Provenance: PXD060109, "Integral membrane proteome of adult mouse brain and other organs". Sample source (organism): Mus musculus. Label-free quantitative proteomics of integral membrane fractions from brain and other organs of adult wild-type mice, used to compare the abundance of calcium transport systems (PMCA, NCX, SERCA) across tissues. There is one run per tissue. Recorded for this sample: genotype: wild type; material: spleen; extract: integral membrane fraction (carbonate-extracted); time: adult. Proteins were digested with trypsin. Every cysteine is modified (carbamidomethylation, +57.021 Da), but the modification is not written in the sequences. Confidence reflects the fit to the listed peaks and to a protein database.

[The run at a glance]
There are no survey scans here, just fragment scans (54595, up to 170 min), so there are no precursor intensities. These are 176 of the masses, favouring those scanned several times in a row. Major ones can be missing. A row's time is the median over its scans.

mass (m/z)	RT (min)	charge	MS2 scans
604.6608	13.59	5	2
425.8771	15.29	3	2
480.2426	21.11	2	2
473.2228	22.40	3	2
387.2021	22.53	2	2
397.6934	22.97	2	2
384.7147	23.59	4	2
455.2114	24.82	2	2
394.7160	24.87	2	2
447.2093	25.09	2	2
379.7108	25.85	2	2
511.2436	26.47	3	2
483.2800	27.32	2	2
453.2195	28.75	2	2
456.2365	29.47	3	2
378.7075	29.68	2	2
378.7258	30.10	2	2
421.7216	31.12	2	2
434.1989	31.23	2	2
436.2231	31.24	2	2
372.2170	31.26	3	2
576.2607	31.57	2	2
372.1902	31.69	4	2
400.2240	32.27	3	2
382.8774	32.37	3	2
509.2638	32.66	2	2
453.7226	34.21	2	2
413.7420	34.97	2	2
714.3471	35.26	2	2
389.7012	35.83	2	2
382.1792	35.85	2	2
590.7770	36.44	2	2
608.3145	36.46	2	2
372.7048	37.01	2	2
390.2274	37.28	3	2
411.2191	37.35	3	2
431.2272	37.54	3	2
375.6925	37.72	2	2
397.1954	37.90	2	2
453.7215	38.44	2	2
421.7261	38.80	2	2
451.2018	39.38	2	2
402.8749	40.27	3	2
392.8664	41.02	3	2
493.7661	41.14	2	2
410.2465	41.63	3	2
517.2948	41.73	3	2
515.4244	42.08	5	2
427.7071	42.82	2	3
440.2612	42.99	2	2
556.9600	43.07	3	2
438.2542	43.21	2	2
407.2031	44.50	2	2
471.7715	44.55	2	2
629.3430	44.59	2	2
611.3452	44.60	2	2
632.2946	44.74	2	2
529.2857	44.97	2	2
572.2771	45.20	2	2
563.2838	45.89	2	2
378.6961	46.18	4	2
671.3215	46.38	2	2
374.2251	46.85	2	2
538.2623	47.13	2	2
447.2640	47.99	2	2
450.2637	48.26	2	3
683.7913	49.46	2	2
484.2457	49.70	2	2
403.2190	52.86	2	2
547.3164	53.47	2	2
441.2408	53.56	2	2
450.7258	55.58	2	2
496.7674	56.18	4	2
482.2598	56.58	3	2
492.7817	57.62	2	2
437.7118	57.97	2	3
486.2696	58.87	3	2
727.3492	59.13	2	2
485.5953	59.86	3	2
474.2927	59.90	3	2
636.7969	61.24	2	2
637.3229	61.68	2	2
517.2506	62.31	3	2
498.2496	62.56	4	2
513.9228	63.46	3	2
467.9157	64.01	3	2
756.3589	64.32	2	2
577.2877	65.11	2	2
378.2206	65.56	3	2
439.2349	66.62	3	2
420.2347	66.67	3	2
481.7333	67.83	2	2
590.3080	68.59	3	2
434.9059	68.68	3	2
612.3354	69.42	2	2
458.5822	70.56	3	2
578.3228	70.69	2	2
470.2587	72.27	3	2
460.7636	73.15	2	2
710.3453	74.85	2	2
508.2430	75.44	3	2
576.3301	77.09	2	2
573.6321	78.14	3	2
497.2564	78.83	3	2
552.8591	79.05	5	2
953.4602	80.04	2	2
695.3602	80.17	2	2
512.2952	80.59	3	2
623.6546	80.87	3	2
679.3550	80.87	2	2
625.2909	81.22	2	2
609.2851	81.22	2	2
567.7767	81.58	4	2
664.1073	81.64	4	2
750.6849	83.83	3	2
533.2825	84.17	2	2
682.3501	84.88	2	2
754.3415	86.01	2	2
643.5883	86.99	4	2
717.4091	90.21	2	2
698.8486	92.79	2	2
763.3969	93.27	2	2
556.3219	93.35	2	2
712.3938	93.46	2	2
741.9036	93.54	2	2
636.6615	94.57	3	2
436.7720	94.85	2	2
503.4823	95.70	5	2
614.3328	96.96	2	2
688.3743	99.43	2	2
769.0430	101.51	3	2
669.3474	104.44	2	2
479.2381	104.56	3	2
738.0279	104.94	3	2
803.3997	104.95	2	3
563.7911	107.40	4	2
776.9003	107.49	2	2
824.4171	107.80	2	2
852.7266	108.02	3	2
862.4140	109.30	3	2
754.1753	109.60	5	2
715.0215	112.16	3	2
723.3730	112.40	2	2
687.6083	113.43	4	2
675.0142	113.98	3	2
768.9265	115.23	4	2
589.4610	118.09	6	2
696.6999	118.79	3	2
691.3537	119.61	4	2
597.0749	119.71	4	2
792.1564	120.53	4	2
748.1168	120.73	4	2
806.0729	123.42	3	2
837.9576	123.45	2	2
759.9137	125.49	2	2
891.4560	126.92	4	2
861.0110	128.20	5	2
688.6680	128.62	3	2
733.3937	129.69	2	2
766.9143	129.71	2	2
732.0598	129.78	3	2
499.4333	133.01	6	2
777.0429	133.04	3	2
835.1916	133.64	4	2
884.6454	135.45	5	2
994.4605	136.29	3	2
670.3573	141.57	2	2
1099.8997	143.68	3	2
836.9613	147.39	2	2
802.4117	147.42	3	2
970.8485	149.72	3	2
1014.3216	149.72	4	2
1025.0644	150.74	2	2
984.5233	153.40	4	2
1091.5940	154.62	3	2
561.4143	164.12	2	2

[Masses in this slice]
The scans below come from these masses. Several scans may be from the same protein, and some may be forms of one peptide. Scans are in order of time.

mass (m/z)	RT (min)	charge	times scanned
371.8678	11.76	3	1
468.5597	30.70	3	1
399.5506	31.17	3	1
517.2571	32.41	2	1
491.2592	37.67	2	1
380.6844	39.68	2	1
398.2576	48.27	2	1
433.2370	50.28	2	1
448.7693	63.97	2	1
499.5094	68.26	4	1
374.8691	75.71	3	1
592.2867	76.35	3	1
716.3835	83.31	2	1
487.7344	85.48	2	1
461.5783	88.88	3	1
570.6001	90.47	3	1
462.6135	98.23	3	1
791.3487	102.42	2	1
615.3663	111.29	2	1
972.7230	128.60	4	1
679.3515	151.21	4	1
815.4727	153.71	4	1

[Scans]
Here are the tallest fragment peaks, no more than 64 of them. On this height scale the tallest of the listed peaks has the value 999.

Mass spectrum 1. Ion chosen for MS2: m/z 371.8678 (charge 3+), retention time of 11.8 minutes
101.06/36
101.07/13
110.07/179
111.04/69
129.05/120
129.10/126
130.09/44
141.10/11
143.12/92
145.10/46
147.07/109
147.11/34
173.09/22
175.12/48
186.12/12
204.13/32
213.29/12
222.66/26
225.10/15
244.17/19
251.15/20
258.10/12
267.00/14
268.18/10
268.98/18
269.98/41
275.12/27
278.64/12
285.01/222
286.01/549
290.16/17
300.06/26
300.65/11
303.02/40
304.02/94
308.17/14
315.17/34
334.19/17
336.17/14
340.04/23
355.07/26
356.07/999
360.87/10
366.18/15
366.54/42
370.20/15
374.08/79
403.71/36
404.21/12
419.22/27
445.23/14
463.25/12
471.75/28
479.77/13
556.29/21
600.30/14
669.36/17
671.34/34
Top candidate: GLHHLHSQGK - very high
Source protein: Mitogen-activated protein kinase kinase kinase kinase 2 (Map4k2, Q61161)
Assigned peaks: imm. Q (101.07), imm. H (110.07), y1-H2O (129.10), y1-NH3 (130.09), a2 (143.12), y1 (147.11), y2-H2O (186.12), y2 (204.13), y5 2+ (278.64), b3-H2O (290.16), b3 (308.17), y3-NH3 (315.17), y7 2+ (403.71), y4 (419.22), b4 (445.23), y5 (556.29), y6 (669.36)

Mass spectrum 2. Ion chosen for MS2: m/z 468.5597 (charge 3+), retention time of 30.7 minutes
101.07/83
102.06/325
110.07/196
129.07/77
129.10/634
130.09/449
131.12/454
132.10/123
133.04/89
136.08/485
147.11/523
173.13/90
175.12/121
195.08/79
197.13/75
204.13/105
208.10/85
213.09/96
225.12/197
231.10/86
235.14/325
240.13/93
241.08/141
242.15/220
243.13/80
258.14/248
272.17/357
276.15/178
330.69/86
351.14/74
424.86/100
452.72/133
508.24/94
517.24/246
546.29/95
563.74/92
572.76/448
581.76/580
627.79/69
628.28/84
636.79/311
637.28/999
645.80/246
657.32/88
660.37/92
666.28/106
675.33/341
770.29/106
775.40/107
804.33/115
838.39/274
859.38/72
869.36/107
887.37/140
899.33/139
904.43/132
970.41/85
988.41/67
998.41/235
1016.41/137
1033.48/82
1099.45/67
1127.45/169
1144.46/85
Top candidate: LQEEEDREVEK - very high
Source protein: Ras association domain-containing protein 2 (Rassf2, Q8BMS9)
Assigned peaks: imm. Q (101.07), imm. E (102.06), y1-H2O (129.10), y1-NH3 (130.09), y1 (147.11), b2-NH3 (225.12), b2 (242.15), y2-H2O (258.14), y2 (276.15), y5 2+ (330.69), y7 2+ (452.72), y8-H2O 2+ (508.24), y8 2+ (517.24), y9-H2O 2+ (572.76), y9 2+ (581.76), y10-H2O 2+ (636.79), y10-NH3 2+ (637.28), y10 2+ (645.80), y5 (660.37), y6 (775.40), y7 (904.43), y8 (1033.48)

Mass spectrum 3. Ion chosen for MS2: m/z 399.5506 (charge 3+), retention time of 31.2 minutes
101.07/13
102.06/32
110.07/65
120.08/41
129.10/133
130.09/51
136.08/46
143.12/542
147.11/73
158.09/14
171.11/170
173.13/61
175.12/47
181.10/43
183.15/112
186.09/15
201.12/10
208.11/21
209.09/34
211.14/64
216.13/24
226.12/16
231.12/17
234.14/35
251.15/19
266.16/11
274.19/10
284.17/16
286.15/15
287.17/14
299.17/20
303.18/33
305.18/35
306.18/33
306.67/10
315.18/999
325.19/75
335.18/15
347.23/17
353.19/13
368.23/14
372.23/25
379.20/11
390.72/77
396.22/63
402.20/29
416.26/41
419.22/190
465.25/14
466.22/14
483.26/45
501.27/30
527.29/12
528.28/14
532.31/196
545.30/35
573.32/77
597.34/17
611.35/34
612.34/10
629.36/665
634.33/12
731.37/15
Top candidate: SKHLGEELQR - high
Source protein: ATP-binding cassette sub-family C member 4 (Abcc4, E9Q236)
Assigned peaks: imm. Q (101.07), imm. E (102.06), imm. H (110.07), y1-NH3 (158.09), y1 (175.12), b2 (216.13), y2-NH3 (286.15), y2 (303.18), b3-H2O (335.18), b3 (353.19), y3 (416.26), y4-H2O (527.29), y4-NH3 (528.28), y4 (545.30), b6-H2O (634.33), y6 (731.37)
Probably mixed in: AVPLNASK [z=2] - y1 (147.11), b2 (171.11), y2 (234.14), y3 (305.18), y4 (419.22), y5 (532.31), y6 (629.36)

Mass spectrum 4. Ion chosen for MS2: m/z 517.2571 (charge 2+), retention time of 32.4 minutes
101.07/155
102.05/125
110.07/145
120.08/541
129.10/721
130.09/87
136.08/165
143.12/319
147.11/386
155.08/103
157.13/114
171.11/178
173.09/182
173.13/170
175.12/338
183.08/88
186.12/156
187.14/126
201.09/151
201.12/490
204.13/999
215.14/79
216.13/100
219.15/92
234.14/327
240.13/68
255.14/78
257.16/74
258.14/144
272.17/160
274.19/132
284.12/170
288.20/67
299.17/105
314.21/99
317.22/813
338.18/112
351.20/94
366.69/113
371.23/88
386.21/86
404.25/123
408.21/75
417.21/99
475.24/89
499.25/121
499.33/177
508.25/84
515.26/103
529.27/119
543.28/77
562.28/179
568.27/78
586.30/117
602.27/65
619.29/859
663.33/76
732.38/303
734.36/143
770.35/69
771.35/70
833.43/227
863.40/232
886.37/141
Top candidate: EATLGSHYR - very high
Source protein: FERM domain-containing protein 8 (Frmd8, Q3UFK8)
Assigned peaks: a1 (102.05), imm. H (110.07), imm. Y (136.08), a2 (173.09), y1 (175.12), b2-H2O (183.08), b2 (201.09), int. LGS-H2O (240.13), int. LGS (258.14), b3-H2O (284.12), y2 (338.18), y6 2+ (366.69), y7-H2O 2+ (408.21), y7 2+ (417.21), y3 (475.24), prec-H2O 2+ (508.25), y4 (562.28), y5-NH3 (602.27), y5 (619.29), y6 (732.38), y7 (833.43)

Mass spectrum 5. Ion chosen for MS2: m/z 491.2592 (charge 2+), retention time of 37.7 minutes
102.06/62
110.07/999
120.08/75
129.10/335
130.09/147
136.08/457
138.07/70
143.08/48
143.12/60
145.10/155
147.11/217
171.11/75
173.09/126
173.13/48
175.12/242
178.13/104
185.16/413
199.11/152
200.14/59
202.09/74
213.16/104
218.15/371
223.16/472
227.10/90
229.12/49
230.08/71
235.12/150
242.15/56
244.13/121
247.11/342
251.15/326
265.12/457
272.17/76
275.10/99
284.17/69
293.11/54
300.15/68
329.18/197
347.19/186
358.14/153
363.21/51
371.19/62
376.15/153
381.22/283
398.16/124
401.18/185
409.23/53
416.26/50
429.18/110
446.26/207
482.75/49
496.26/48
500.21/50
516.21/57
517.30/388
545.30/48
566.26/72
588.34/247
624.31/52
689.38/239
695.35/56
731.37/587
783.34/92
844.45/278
Compared with scan 3, this peptide measures about 215.13 Da lighter. Recurring here: that scan's y1, y3, y4 and y6.
Top candidate: HLGEELQR - very high
Source protein: ATP-binding cassette sub-family C member 4 (Abcc4, E9Q236)
Assigned peaks: imm. E (102.06), imm. H (110.07), y1 (175.12), a2 (223.16), b2 (251.15), int. LGE (300.15), int. ELQ (371.19), y3 (416.26), y4 (545.30), b5 (566.26), y6 (731.37), y7 (844.45)
Probably mixed in: EYTAAVEAK [z=2] - y1 (147.11), y2 (218.15), b2 (293.11), y3 (347.19), y4 (446.26), y5 (517.30), y6 (588.34), y7 (689.38)

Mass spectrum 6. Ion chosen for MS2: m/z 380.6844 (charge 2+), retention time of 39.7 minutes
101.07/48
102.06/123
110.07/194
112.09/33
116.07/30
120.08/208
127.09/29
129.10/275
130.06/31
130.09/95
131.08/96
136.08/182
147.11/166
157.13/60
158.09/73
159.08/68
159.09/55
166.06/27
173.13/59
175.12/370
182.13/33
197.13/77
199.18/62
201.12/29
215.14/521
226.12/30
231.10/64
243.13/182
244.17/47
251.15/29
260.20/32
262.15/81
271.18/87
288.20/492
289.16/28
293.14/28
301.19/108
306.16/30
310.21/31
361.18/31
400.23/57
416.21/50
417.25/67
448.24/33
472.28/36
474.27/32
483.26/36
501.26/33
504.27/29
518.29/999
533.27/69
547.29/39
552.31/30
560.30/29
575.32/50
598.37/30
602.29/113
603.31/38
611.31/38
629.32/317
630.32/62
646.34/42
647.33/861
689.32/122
Top candidate: ASWDGPK - high
Source protein: MLV-related proviral Env polyprotein (P10404)
Assigned peaks: y1-H2O (129.10), y1-NH3 (130.09), a2 (131.08), y1 (147.11), b2 (159.08), imm. W (159.09), y2 (244.17), y5-NH3 2+ (293.14), y3 (301.19), y4 (416.21), y5 (602.29), y6 (689.32)

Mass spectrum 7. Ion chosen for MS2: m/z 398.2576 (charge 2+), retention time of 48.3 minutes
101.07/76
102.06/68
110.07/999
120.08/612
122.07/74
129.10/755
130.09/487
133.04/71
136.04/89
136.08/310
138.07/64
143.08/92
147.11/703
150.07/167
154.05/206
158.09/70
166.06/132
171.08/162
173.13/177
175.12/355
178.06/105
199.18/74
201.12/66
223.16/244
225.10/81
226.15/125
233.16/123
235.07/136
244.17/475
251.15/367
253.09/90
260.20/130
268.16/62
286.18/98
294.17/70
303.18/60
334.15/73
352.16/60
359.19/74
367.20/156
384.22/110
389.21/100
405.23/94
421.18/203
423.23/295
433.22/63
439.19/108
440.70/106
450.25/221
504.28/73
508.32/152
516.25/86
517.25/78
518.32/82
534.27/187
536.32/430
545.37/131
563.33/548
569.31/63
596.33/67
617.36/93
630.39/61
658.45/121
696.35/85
Top candidate: HLTALIK - very high
Source protein: ATP-binding cassette sub-family C member 4 (Abcc4, E9Q236)
Assigned peaks: imm. H (110.07), y1-H2O (129.10), y1-NH3 (130.09), y1 (147.11), a2 (223.16), b2 (251.15), y2 (260.20), b4-H2O (405.23), b4 (423.23), a5 (508.32), b5 (536.32), y5 (545.37), y6 (658.45)

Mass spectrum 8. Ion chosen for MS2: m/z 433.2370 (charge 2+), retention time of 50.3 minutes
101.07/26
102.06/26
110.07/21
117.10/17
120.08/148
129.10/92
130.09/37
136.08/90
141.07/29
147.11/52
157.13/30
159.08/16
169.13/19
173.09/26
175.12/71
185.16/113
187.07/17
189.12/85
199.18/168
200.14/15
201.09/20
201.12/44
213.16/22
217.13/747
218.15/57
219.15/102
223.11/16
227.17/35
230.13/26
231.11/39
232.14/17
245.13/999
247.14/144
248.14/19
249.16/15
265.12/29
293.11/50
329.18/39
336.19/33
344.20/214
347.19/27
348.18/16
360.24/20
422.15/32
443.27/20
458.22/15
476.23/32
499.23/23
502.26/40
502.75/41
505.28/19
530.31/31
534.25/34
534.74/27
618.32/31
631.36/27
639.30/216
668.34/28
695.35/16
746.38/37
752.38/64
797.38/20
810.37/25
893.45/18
Top candidate: LLYEEAK - very high
Source protein: FERM domain-containing protein 8 (Frmd8, Q3UFK8) (or a close relative)
Assigned peaks: imm. E (102.06), y1-H2O (129.10), y1-NH3 (130.09), imm. Y (136.08), y1 (147.11), a2 (199.18), y2-H2O (200.14), y2-NH3 (201.12), y2 (218.15), b2 (227.17), y3-H2O (329.18), y3 (347.19), y4-H2O (458.22), y4 (476.23), y5 (639.30), y6 (752.38)

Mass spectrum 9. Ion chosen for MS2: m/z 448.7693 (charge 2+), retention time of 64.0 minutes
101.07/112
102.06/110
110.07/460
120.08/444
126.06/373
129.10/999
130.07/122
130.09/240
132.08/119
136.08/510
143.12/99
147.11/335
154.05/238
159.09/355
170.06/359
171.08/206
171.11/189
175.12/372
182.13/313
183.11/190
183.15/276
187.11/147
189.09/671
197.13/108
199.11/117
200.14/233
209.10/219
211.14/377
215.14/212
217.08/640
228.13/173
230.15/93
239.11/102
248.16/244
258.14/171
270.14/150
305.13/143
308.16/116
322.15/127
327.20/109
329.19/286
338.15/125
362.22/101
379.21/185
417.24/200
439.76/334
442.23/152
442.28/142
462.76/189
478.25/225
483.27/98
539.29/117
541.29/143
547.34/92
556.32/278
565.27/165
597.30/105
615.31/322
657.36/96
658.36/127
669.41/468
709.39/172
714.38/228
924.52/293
Top candidate: QVLNIGPR - very high
Source protein: MLV-related proviral Env polyprotein (P10404)
Assigned peaks: a1 (101.07), y1 (175.12), a2 (200.14), b2 (228.13), y3 (329.19), prec-H2O 2+ (439.76), y4 (442.28), y5-NH3 (539.29), y5 (556.32), y6 (669.41)
Probably mixed in: SEIPTKDVPIVHTETK [z=4] - y1 (147.11), b2 (217.08), y2 (248.16), y4 (478.25), y5 (615.31), y6 (714.38), y8 (924.52)

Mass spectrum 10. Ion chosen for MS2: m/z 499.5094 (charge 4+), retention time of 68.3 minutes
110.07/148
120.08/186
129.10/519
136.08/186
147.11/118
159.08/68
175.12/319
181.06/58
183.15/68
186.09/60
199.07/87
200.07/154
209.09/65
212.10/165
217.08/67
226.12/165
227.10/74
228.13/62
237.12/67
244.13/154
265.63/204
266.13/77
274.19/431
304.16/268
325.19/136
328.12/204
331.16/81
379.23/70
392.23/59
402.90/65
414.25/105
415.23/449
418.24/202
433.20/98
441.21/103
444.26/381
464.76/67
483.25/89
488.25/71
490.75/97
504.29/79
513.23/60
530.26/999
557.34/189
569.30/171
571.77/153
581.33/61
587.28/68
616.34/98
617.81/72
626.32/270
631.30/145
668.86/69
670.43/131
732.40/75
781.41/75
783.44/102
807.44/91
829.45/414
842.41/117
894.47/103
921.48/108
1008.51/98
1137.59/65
Top candidate: DKSPVREPIDNLTPEER - very high
Source protein: RNA-binding protein 39 (Rbm39, Q8VH51)
Assigned peaks: y1 (175.12), b2-H2O (226.12), b2-NH3 (227.10), b2 (244.13), y4 2+ (265.63), y2 (304.16), b3 (331.16), y3 (433.20), y4-NH3 (513.23), y4 (530.26), b11-NH3 2+ (617.81), b11 2+ (626.32), y5 (631.30), b10 (1137.59)

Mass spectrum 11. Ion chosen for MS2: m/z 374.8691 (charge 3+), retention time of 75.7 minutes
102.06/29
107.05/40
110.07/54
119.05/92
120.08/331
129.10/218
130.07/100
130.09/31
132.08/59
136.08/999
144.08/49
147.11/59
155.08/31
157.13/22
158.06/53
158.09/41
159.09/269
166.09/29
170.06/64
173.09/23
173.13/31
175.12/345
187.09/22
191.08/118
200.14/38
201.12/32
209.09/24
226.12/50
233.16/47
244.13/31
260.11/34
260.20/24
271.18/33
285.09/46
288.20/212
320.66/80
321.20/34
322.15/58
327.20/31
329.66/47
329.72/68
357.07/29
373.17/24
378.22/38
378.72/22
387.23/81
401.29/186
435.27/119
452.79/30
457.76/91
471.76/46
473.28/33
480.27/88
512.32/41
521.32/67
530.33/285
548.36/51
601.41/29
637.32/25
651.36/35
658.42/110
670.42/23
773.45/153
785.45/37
Top candidate: YWDKELLR - very high
Source protein: ATP-binding cassette sub-family C member 4 (Abcc4, E9Q236)
Assigned peaks: imm. E (102.06), imm. Y (136.08), y1-NH3 (158.09), imm. W (159.09), y1 (175.12), int. DK (244.13), y2-NH3 (271.18), y2 (288.20), y5-NH3 2+ (321.20), a2 (322.15), y5 2+ (329.72), int. DKE (373.17), y6-H2O 2+ (378.22), y6-NH3 2+ (378.72), y6 2+ (387.23), y3 (401.29), y7-NH3 2+ (471.76), y7 2+ (480.27), y4-H2O (512.32), y4 (530.33), y5 (658.42), y6 (773.45)

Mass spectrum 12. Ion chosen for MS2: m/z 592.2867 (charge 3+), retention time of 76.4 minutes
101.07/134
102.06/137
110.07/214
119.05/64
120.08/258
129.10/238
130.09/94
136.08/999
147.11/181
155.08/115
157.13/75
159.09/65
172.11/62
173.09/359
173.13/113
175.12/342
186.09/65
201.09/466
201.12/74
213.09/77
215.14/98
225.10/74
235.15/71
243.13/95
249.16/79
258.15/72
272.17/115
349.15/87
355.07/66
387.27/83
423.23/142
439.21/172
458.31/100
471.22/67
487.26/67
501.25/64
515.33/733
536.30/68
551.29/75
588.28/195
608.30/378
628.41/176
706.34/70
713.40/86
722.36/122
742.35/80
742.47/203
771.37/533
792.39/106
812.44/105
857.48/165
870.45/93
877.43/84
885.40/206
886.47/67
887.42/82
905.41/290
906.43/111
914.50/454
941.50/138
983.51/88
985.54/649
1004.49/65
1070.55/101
Top candidate: VTYHSPGYVYGQFEK - very high
Source protein: a variant or close relative of MLV-related proviral Env polyprotein (P10404)
Assigned peaks: imm. Q (101.07), imm. E (102.06), imm. H (110.07), imm. F (120.08), y1-H2O (129.10), y1-NH3 (130.09), imm. Y (136.08), y1 (147.11), a2 (173.13), b2 (201.12), y2-H2O (258.15), int. YGQ (349.15), y3 (423.23), y12 3+ (471.22), b4 (501.25), y4 (551.29), b5 (588.28), y5 (608.30), y12 2+ (706.34), b7 (742.35), y6 (771.37), y7 (870.45), b8 (905.41), b9 (1004.49)

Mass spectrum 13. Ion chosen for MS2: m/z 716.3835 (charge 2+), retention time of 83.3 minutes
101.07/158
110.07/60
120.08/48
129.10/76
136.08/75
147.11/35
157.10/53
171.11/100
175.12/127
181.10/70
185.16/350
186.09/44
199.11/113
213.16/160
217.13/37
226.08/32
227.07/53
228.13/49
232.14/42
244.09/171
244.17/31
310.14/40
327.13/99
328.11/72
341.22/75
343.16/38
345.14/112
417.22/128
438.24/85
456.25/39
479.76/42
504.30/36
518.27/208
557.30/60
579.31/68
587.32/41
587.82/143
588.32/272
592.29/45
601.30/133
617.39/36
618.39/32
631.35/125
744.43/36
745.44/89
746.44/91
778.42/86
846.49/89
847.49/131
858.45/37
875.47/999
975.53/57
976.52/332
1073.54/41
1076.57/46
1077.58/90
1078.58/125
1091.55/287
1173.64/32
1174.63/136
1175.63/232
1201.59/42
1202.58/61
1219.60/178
Top candidate: LVQDTPFLTGQGR - very high
Source protein: Caspase recruitment domain-containing protein 19 (Card19, Q9D1I2)
Assigned peaks: imm. Q (101.07), imm. F (120.08), int. TP-CO (171.11), y1 (175.12), int. TP-H2O (181.10), a2 (185.16), int. GQ (186.09), int. TP (199.11), b2 (213.16), int. VQ (228.13), y2 (232.14), int. QD (244.09), int. QDT-H2O (327.13), b3 (341.22), int. VQD (343.16), int. QDT (345.14), y4 (417.22), y8 2+ (438.24), b4 (456.25), y9-H2O 2+ (479.76), y5 (518.27), b5 (557.30), y11-H2O 2+ (601.30), y6 (631.35), y7 (778.42), y8-NH3 (858.45), y8 (875.47), y9 (976.52), y10-H2O (1073.54), y10 (1091.55), y11-H2O (1201.59), y11-NH3 (1202.58), y11 (1219.60)

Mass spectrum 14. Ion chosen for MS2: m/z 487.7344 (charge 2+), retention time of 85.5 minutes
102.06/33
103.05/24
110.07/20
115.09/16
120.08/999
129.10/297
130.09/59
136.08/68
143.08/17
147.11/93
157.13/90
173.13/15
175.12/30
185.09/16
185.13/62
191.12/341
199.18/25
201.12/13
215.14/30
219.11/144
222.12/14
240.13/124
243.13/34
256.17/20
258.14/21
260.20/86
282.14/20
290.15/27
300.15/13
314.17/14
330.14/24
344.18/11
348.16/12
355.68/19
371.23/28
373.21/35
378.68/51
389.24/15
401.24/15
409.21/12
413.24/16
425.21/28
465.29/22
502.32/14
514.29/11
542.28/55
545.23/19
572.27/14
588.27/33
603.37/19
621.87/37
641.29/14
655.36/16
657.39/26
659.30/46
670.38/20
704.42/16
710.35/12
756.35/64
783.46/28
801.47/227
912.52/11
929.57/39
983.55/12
Top candidate: AFPSYFS(+27.99)K - high
Source protein: Cytochrome b-c1 complex subunit 8 (Uqcrq, Q9CQ69)
Assigned peaks: imm. F (120.08), y1-H2O (129.10), y1-NH3 (130.09), imm. Y (136.08), y1 (147.11), int. PS (185.09), a2 (191.12), b2 (219.11), int. PSY-H2O (330.14), int. PSY (348.16), y6 2+ (378.68), y3 (409.21), y4 (572.27), y5-H2O (641.29), y5 (659.30), y6 (756.35)

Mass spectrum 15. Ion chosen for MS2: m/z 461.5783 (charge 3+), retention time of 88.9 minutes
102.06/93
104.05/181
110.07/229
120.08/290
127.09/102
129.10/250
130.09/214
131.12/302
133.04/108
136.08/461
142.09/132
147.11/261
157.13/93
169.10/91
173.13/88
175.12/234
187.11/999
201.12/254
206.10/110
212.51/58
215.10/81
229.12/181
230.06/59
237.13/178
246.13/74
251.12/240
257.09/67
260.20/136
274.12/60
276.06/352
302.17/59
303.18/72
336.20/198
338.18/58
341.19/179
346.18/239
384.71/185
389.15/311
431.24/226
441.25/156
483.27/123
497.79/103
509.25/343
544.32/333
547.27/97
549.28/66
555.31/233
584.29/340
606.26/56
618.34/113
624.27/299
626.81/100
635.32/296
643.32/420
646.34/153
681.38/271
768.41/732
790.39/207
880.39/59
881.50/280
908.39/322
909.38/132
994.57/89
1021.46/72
Top candidate: LCDLLSHLQQR - very high
Source protein: Caspase recruitment domain-containing protein 19 (Card19, Q9D1I2)
Assigned peaks: imm. H (110.07), imm. C(cam) (133.04), y1 (175.12), a2 (246.13), b2 (274.12), y2 (303.18), int. LSH (338.18), y5 2+ (341.19), y6 2+ (384.71), b3 (389.15), y3 (431.24), y7 2+ (441.25), y8 2+ (497.79), y4 (544.32), y9 2+ (555.31), y10-NH3 2+ (626.81), y10 2+ (635.32), y5 (681.38), y6 (768.41), y7 (881.50), y8 (994.57)

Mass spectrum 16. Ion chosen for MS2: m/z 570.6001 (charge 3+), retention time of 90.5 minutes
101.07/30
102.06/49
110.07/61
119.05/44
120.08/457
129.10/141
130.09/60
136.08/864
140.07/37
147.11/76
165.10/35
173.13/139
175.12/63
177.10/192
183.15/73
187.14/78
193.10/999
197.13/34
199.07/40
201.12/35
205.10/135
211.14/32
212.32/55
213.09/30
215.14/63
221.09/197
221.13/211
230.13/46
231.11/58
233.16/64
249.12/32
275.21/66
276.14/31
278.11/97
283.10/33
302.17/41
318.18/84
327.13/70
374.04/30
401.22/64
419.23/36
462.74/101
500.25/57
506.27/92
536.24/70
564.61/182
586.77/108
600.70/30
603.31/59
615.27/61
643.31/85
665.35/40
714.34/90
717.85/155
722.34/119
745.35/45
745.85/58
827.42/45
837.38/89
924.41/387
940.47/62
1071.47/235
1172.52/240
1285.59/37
Top candidate: GYGFITFSDSECAKK - very high
Source protein: RNA-binding protein 39 (Rbm39, Q8VH51)
Assigned peaks: imm. E (102.06), imm. F (120.08), y1-H2O (129.10), y1-NH3 (130.09), imm. Y (136.08), y1 (147.11), int. GF-CO (177.10), int. IT-CO (187.14), a2 (193.10), int. IT-H2O (197.13), int. GF (205.10), int. IT (215.14), b2 (221.09), int. TF-CO (221.13), int. TF-H2O (231.11), int. TF (249.12), y2 (275.21), b3 (278.11), int. GFI (318.18), y4 (506.27), y9 2+ (536.24), y10 2+ (586.77), y11 2+ (643.31), y6 (722.34), y13 2+ (745.35), y13 2+ isotope (745.85), y7 (837.38), y8 (924.41), y9 (1071.47), y10 (1172.52), y11 (1285.59)

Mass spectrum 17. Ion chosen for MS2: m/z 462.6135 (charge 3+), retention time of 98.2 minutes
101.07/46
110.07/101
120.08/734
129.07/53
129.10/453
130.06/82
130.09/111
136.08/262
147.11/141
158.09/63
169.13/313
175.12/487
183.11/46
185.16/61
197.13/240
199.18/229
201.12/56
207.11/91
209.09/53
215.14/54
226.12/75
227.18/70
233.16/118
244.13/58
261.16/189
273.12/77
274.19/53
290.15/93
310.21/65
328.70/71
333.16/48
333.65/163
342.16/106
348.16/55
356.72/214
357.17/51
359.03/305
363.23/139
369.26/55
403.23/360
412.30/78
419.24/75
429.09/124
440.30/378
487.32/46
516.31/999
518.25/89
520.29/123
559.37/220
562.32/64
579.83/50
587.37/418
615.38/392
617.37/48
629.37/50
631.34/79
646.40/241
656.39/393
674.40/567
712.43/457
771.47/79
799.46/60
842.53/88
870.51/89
Top candidate: RVLAFSPVIIDR - very high
Source protein: Caspase recruitment domain-containing protein 19 (Card19, Q9D1I2)
Assigned peaks: b2-NH3 2+ (120.08), y1-NH3 (158.09), int. PV-CO (169.13), y1 (175.12), int. PV (197.13), int. II-CO (199.18), int. II (227.18), y2-NH3 (273.12), y2 (290.15), int. PVI (310.21), b6-H2O 2+ (328.70), y6 2+ (356.72), b3 (369.26), y3 (403.23), a4 (412.30), b4 (440.30), y4 (516.31), a5 (559.37), b5 (587.37), y5 (615.38), a6 (646.40), b6-H2O (656.39), b6 (674.40), y6 (712.43), y7 (799.46), b8 (870.51)

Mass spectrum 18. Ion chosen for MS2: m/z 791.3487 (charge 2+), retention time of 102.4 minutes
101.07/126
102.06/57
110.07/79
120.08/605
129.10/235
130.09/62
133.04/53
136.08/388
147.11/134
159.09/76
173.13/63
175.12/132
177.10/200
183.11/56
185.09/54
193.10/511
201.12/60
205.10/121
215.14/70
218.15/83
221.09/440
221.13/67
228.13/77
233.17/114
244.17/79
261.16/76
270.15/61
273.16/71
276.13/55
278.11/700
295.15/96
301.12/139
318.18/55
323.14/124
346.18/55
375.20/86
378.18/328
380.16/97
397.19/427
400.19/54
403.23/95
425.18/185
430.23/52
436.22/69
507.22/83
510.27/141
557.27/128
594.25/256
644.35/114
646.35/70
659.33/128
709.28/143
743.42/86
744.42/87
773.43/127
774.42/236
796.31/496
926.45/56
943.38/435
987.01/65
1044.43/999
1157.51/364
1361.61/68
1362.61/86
Compared with scan 16, this peptide measures about 128.10 Da lighter. The peaks in common include that scan's b2, b3 and y1. Shifted by that mass: scan 16's y4 to 378.18 (y3 here), y6 to 594.25 (y5 here), y7 to 709.28 (y6 here), y8 to 796.31 (y7 here), y9 to 943.38 (y8 here).
Top candidate: GYGFITFSDSECAK - very high
Source protein: RNA-binding protein 39 (Rbm39, Q8VH51)
Assigned peaks: imm. E (102.06), imm. F (120.08), y1-H2O (129.10), y1-NH3 (130.09), imm. C(cam) (133.04), imm. Y (136.08), y1 (147.11), int. GF-CO (177.10), a2 (193.10), y2-NH3 (201.12), int. GF (205.10), int. IT (215.14), y2 (218.15), b2 (221.09), int. FI-CO (233.17), int. FI (261.16), b3 (278.11), int. GFI (318.18), y3 (378.18), a4 (397.19), b4 (425.18), y4 (507.22), y5 (594.25), y6 (709.28), y7 (796.31), y8 (943.38), y9 (1044.43), y10 (1157.51), y12 (1361.61), y12 isotope (1362.61)

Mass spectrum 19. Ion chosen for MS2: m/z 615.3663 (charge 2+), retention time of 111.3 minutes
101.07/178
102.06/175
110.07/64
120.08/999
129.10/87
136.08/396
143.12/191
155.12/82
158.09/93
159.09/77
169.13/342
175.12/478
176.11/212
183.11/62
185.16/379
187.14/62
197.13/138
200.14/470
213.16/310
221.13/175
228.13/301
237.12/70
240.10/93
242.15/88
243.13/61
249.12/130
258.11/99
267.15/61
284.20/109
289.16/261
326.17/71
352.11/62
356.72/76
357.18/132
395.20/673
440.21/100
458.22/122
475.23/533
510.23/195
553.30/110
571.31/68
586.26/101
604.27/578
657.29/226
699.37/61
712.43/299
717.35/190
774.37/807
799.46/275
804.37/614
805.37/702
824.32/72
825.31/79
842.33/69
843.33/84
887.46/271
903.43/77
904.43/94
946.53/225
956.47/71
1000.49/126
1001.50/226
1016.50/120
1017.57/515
Against scan 17, the neutral mass is about 156.10 Da lighter. The peaks in common include scan 17's y1, y6, y6 2+ and y7. Shifted by that mass: scan 17's b3 to 213.16 (b2 here), b4 to 284.20 (b3 here).
Top candidate: VLAFSPVIIDR - very high
Source protein: Caspase recruitment domain-containing protein 19 (Card19, Q9D1I2)
Assigned peaks: imm. F (120.08), y1-NH3 (158.09), y1 (175.12), a2 (185.16), b2 (213.16), b3 (284.20), y6 2+ (356.72), y6 (712.43), y7 (799.46), y8 (946.53), y9 (1017.57)
Probably mixed in: FTYDNSNPVFFDGYR [z=3] - b2 (249.12), y3 (395.20), y4 (510.23), y5 (657.29), y6 (804.37), b7 (842.33), y7 (903.43), y8 (1000.49)

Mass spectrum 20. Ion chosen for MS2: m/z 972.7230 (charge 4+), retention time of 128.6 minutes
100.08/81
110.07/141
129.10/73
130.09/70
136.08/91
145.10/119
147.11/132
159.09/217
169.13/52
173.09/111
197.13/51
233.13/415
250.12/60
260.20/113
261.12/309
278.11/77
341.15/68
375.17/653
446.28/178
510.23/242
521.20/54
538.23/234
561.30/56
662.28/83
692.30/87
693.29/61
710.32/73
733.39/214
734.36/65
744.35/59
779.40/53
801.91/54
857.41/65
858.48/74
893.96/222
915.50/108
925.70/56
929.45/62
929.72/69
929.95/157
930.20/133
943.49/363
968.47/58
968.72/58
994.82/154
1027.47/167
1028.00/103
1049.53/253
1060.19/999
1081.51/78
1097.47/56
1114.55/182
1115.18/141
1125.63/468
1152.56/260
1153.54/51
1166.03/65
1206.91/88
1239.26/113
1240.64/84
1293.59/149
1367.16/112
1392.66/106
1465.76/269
Top candidate: ATPYNYPVPVRDDGNMPDVPSHPQDPLGPSLDWLK - very high
Source protein: NADH dehydrogenase [ubiquinone] 1 alpha subcomplex subunit 3 (Ndufa3, Q9CQ91)
Assigned peaks: imm. H (110.07), y1-H2O (129.10), y1-NH3 (130.09), imm. Y (136.08), a2 (145.10), y1 (147.11), imm. W (159.09), int. PV-CO (169.13), b2 (173.09), int. PV (197.13), int. PY-CO (233.13), int. YN-CO (250.12), y2 (260.20), int. PY (261.12), int. YN (278.11), int. PQD (341.15), int. PYN (375.17), y3 (446.28), int. PYNY (538.23), y4 (561.30), int. PSHPQD (662.28), b6-H2O (692.30), b6-NH3 (693.29), b6 (710.32), y13 2+ (733.39), y14 2+ (801.91), y7 (858.48), y16 2+ (893.96), y8 (915.50), y25 3+ (929.45), y17 2+ (943.49), prec-NH3 4+ (968.47), prec-NH3 4+ isotope (968.72), y27 3+ (994.82), y19 2+ (1049.53), y29 3+ (1060.19), y30 3+ (1114.55), y10 (1125.63), y31 3+ (1152.56), y32 3+ (1206.91), y33 3+ (1239.26), y13 (1465.76)

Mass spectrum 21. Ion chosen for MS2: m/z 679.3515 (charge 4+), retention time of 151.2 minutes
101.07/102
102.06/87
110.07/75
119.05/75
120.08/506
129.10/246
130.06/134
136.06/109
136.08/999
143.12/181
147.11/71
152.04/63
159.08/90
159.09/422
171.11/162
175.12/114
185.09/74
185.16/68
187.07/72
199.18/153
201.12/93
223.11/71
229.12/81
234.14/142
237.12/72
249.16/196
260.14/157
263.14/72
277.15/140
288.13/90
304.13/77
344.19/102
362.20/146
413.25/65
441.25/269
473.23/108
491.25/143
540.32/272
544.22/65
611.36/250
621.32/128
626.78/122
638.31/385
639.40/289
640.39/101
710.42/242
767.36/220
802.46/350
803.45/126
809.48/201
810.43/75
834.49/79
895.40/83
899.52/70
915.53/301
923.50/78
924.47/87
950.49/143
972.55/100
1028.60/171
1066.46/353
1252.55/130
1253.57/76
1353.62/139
Top candidate: VAPPFVVVYLIYTWGNQEFEQSK - very high
Source protein: Cytochrome b-c1 complex subunit 8 (Uqcrq, Q9CQ69)
Assigned peaks: imm. Q (101.07), imm. E (102.06), imm. F (120.08), y1-H2O (129.10), imm. Y (136.08), a2 (143.12), y1 (147.11), imm. W (159.09), b2 (171.11), y2 (234.14), y4-H2O 2+ (237.12), int. YL-CO (249.16), int. TW-CO (260.14), int. VY (263.14), int. YL (277.15), int. TW (288.13), y3-H2O (344.19), y3 (362.20), int. PPFV (441.25), y4-H2O (473.23), y4 (491.25), int. PPFVV (540.32), b6 (611.36), y10 2+ (626.78), y5 (638.31), b7 (710.42), y6 (767.36), b8 (809.48), y7 (895.40), b9 (972.55), y9 (1066.46), y10 (1252.55), y11 (1353.62)

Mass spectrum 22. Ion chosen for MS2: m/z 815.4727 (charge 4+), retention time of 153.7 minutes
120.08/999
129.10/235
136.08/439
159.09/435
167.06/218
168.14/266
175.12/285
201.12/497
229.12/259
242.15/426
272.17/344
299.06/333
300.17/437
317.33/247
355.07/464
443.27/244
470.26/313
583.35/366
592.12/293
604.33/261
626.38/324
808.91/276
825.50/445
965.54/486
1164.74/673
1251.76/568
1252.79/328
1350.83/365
Top candidate: EVLQLPDVALEAFALWLVSPLLEVQLKPK - high
Source protein: FERM domain-containing protein 8 (Frmd8, Q3UFK8)
Assigned peaks: imm. F (120.08), y1-H2O (129.10), imm. W (159.09), a2 (201.12), b2 (229.12), int. LQ (242.15), int. LW-CO (272.17), int. LW (300.17), b4 (470.26), b5 (583.35), y11 2+ (626.38), y14 2+ (825.50), b9 (965.54), y10 (1164.74), y11 (1251.76), y12 (1350.83)

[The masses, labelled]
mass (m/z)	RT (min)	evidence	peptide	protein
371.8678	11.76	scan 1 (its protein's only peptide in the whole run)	GLHHLHSQGK	Map4k2 (rests on one peptide)
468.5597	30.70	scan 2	LQEEEDREVEK	Rassf2
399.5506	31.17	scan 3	SKHLGEELQR	Abcc4
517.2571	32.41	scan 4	EATLGSHYR	Frmd8
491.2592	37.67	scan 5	HLGEELQR	Abcc4
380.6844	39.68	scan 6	ASWDGPK	MLV-related proviral Env polyprotein (P10404)
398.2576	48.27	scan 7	HLTALIK	Abcc4
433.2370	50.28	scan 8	LLYEEAK	Frmd8 (or a close relative)
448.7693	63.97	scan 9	QVLNIGPR	MLV-related proviral Env polyprotein (P10404)
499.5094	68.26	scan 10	DKSPVREPIDNLTPEER	Rbm39
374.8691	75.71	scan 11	YWDKELLR	Abcc4
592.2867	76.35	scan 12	VTYHSPGYVYGQFEK	a variant or close relative of MLV-related proviral Env polyprotein (P10404)
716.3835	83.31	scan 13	LVQDTPFLTGQGR	Card19
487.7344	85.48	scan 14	AFPSYFS(+27.99)K	Uqcrq
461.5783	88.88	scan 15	LCDLLSHLQQR	Card19
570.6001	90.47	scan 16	GYGFITFSDSECAKK	Rbm39
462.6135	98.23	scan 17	RVLAFSPVIIDR	Card19
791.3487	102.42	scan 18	GYGFITFSDSECAK	Rbm39
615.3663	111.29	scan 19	VLAFSPVIIDR	Card19
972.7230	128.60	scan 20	ATPYNYPVPVRDDGNMPDVPSHPQDPLGPSLDWLK	Ndufa3
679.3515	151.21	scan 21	VAPPFVVVYLIYTWGNQEFEQSK	Uqcrq
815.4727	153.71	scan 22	EVLQLPDVALEAFALWLVSPLLEVQLKPK	Frmd8

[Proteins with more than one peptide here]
- Scans 3, 5, 7 and 11: 4 peptides of ATP-binding cassette sub-family C member 4 (Abcc4, E9Q236). These scans cover residues 53-70 and 1060-1066 of its 1325 residues.
- Scans 4, 8 and 22: 3 peptides of FERM domain-containing protein 8 (Frmd8, Q3UFK8). These scans cover residues 63-91, 147-153 and 248-256 of its 466 residues. 1 of the peptides could also come from a close relative.
- Scans 6, 9 and 12: 3 peptides of MLV-related proviral Env polyprotein (P10404) or of its close relatives.
- Scans 10, 16 and 18: 3 peptides of RNA-binding protein 39 (Rbm39, Q8VH51). These scans cover residues 134-150 and 292-306 of its 530 residues.
- Scans 13, 15, 17 and 19: 4 peptides of Caspase recruitment domain-containing protein 19 (Card19, Q9D1I2). These scans cover residues 10-22, 62-72 and 155-166 of its 183 residues.
- Scans 14 and 21: 2 peptides of Cytochrome b-c1 complex subunit 8 (Uqcrq, Q9CQ69). These scans cover residues 26-33 and 49-71 of its 82 residues.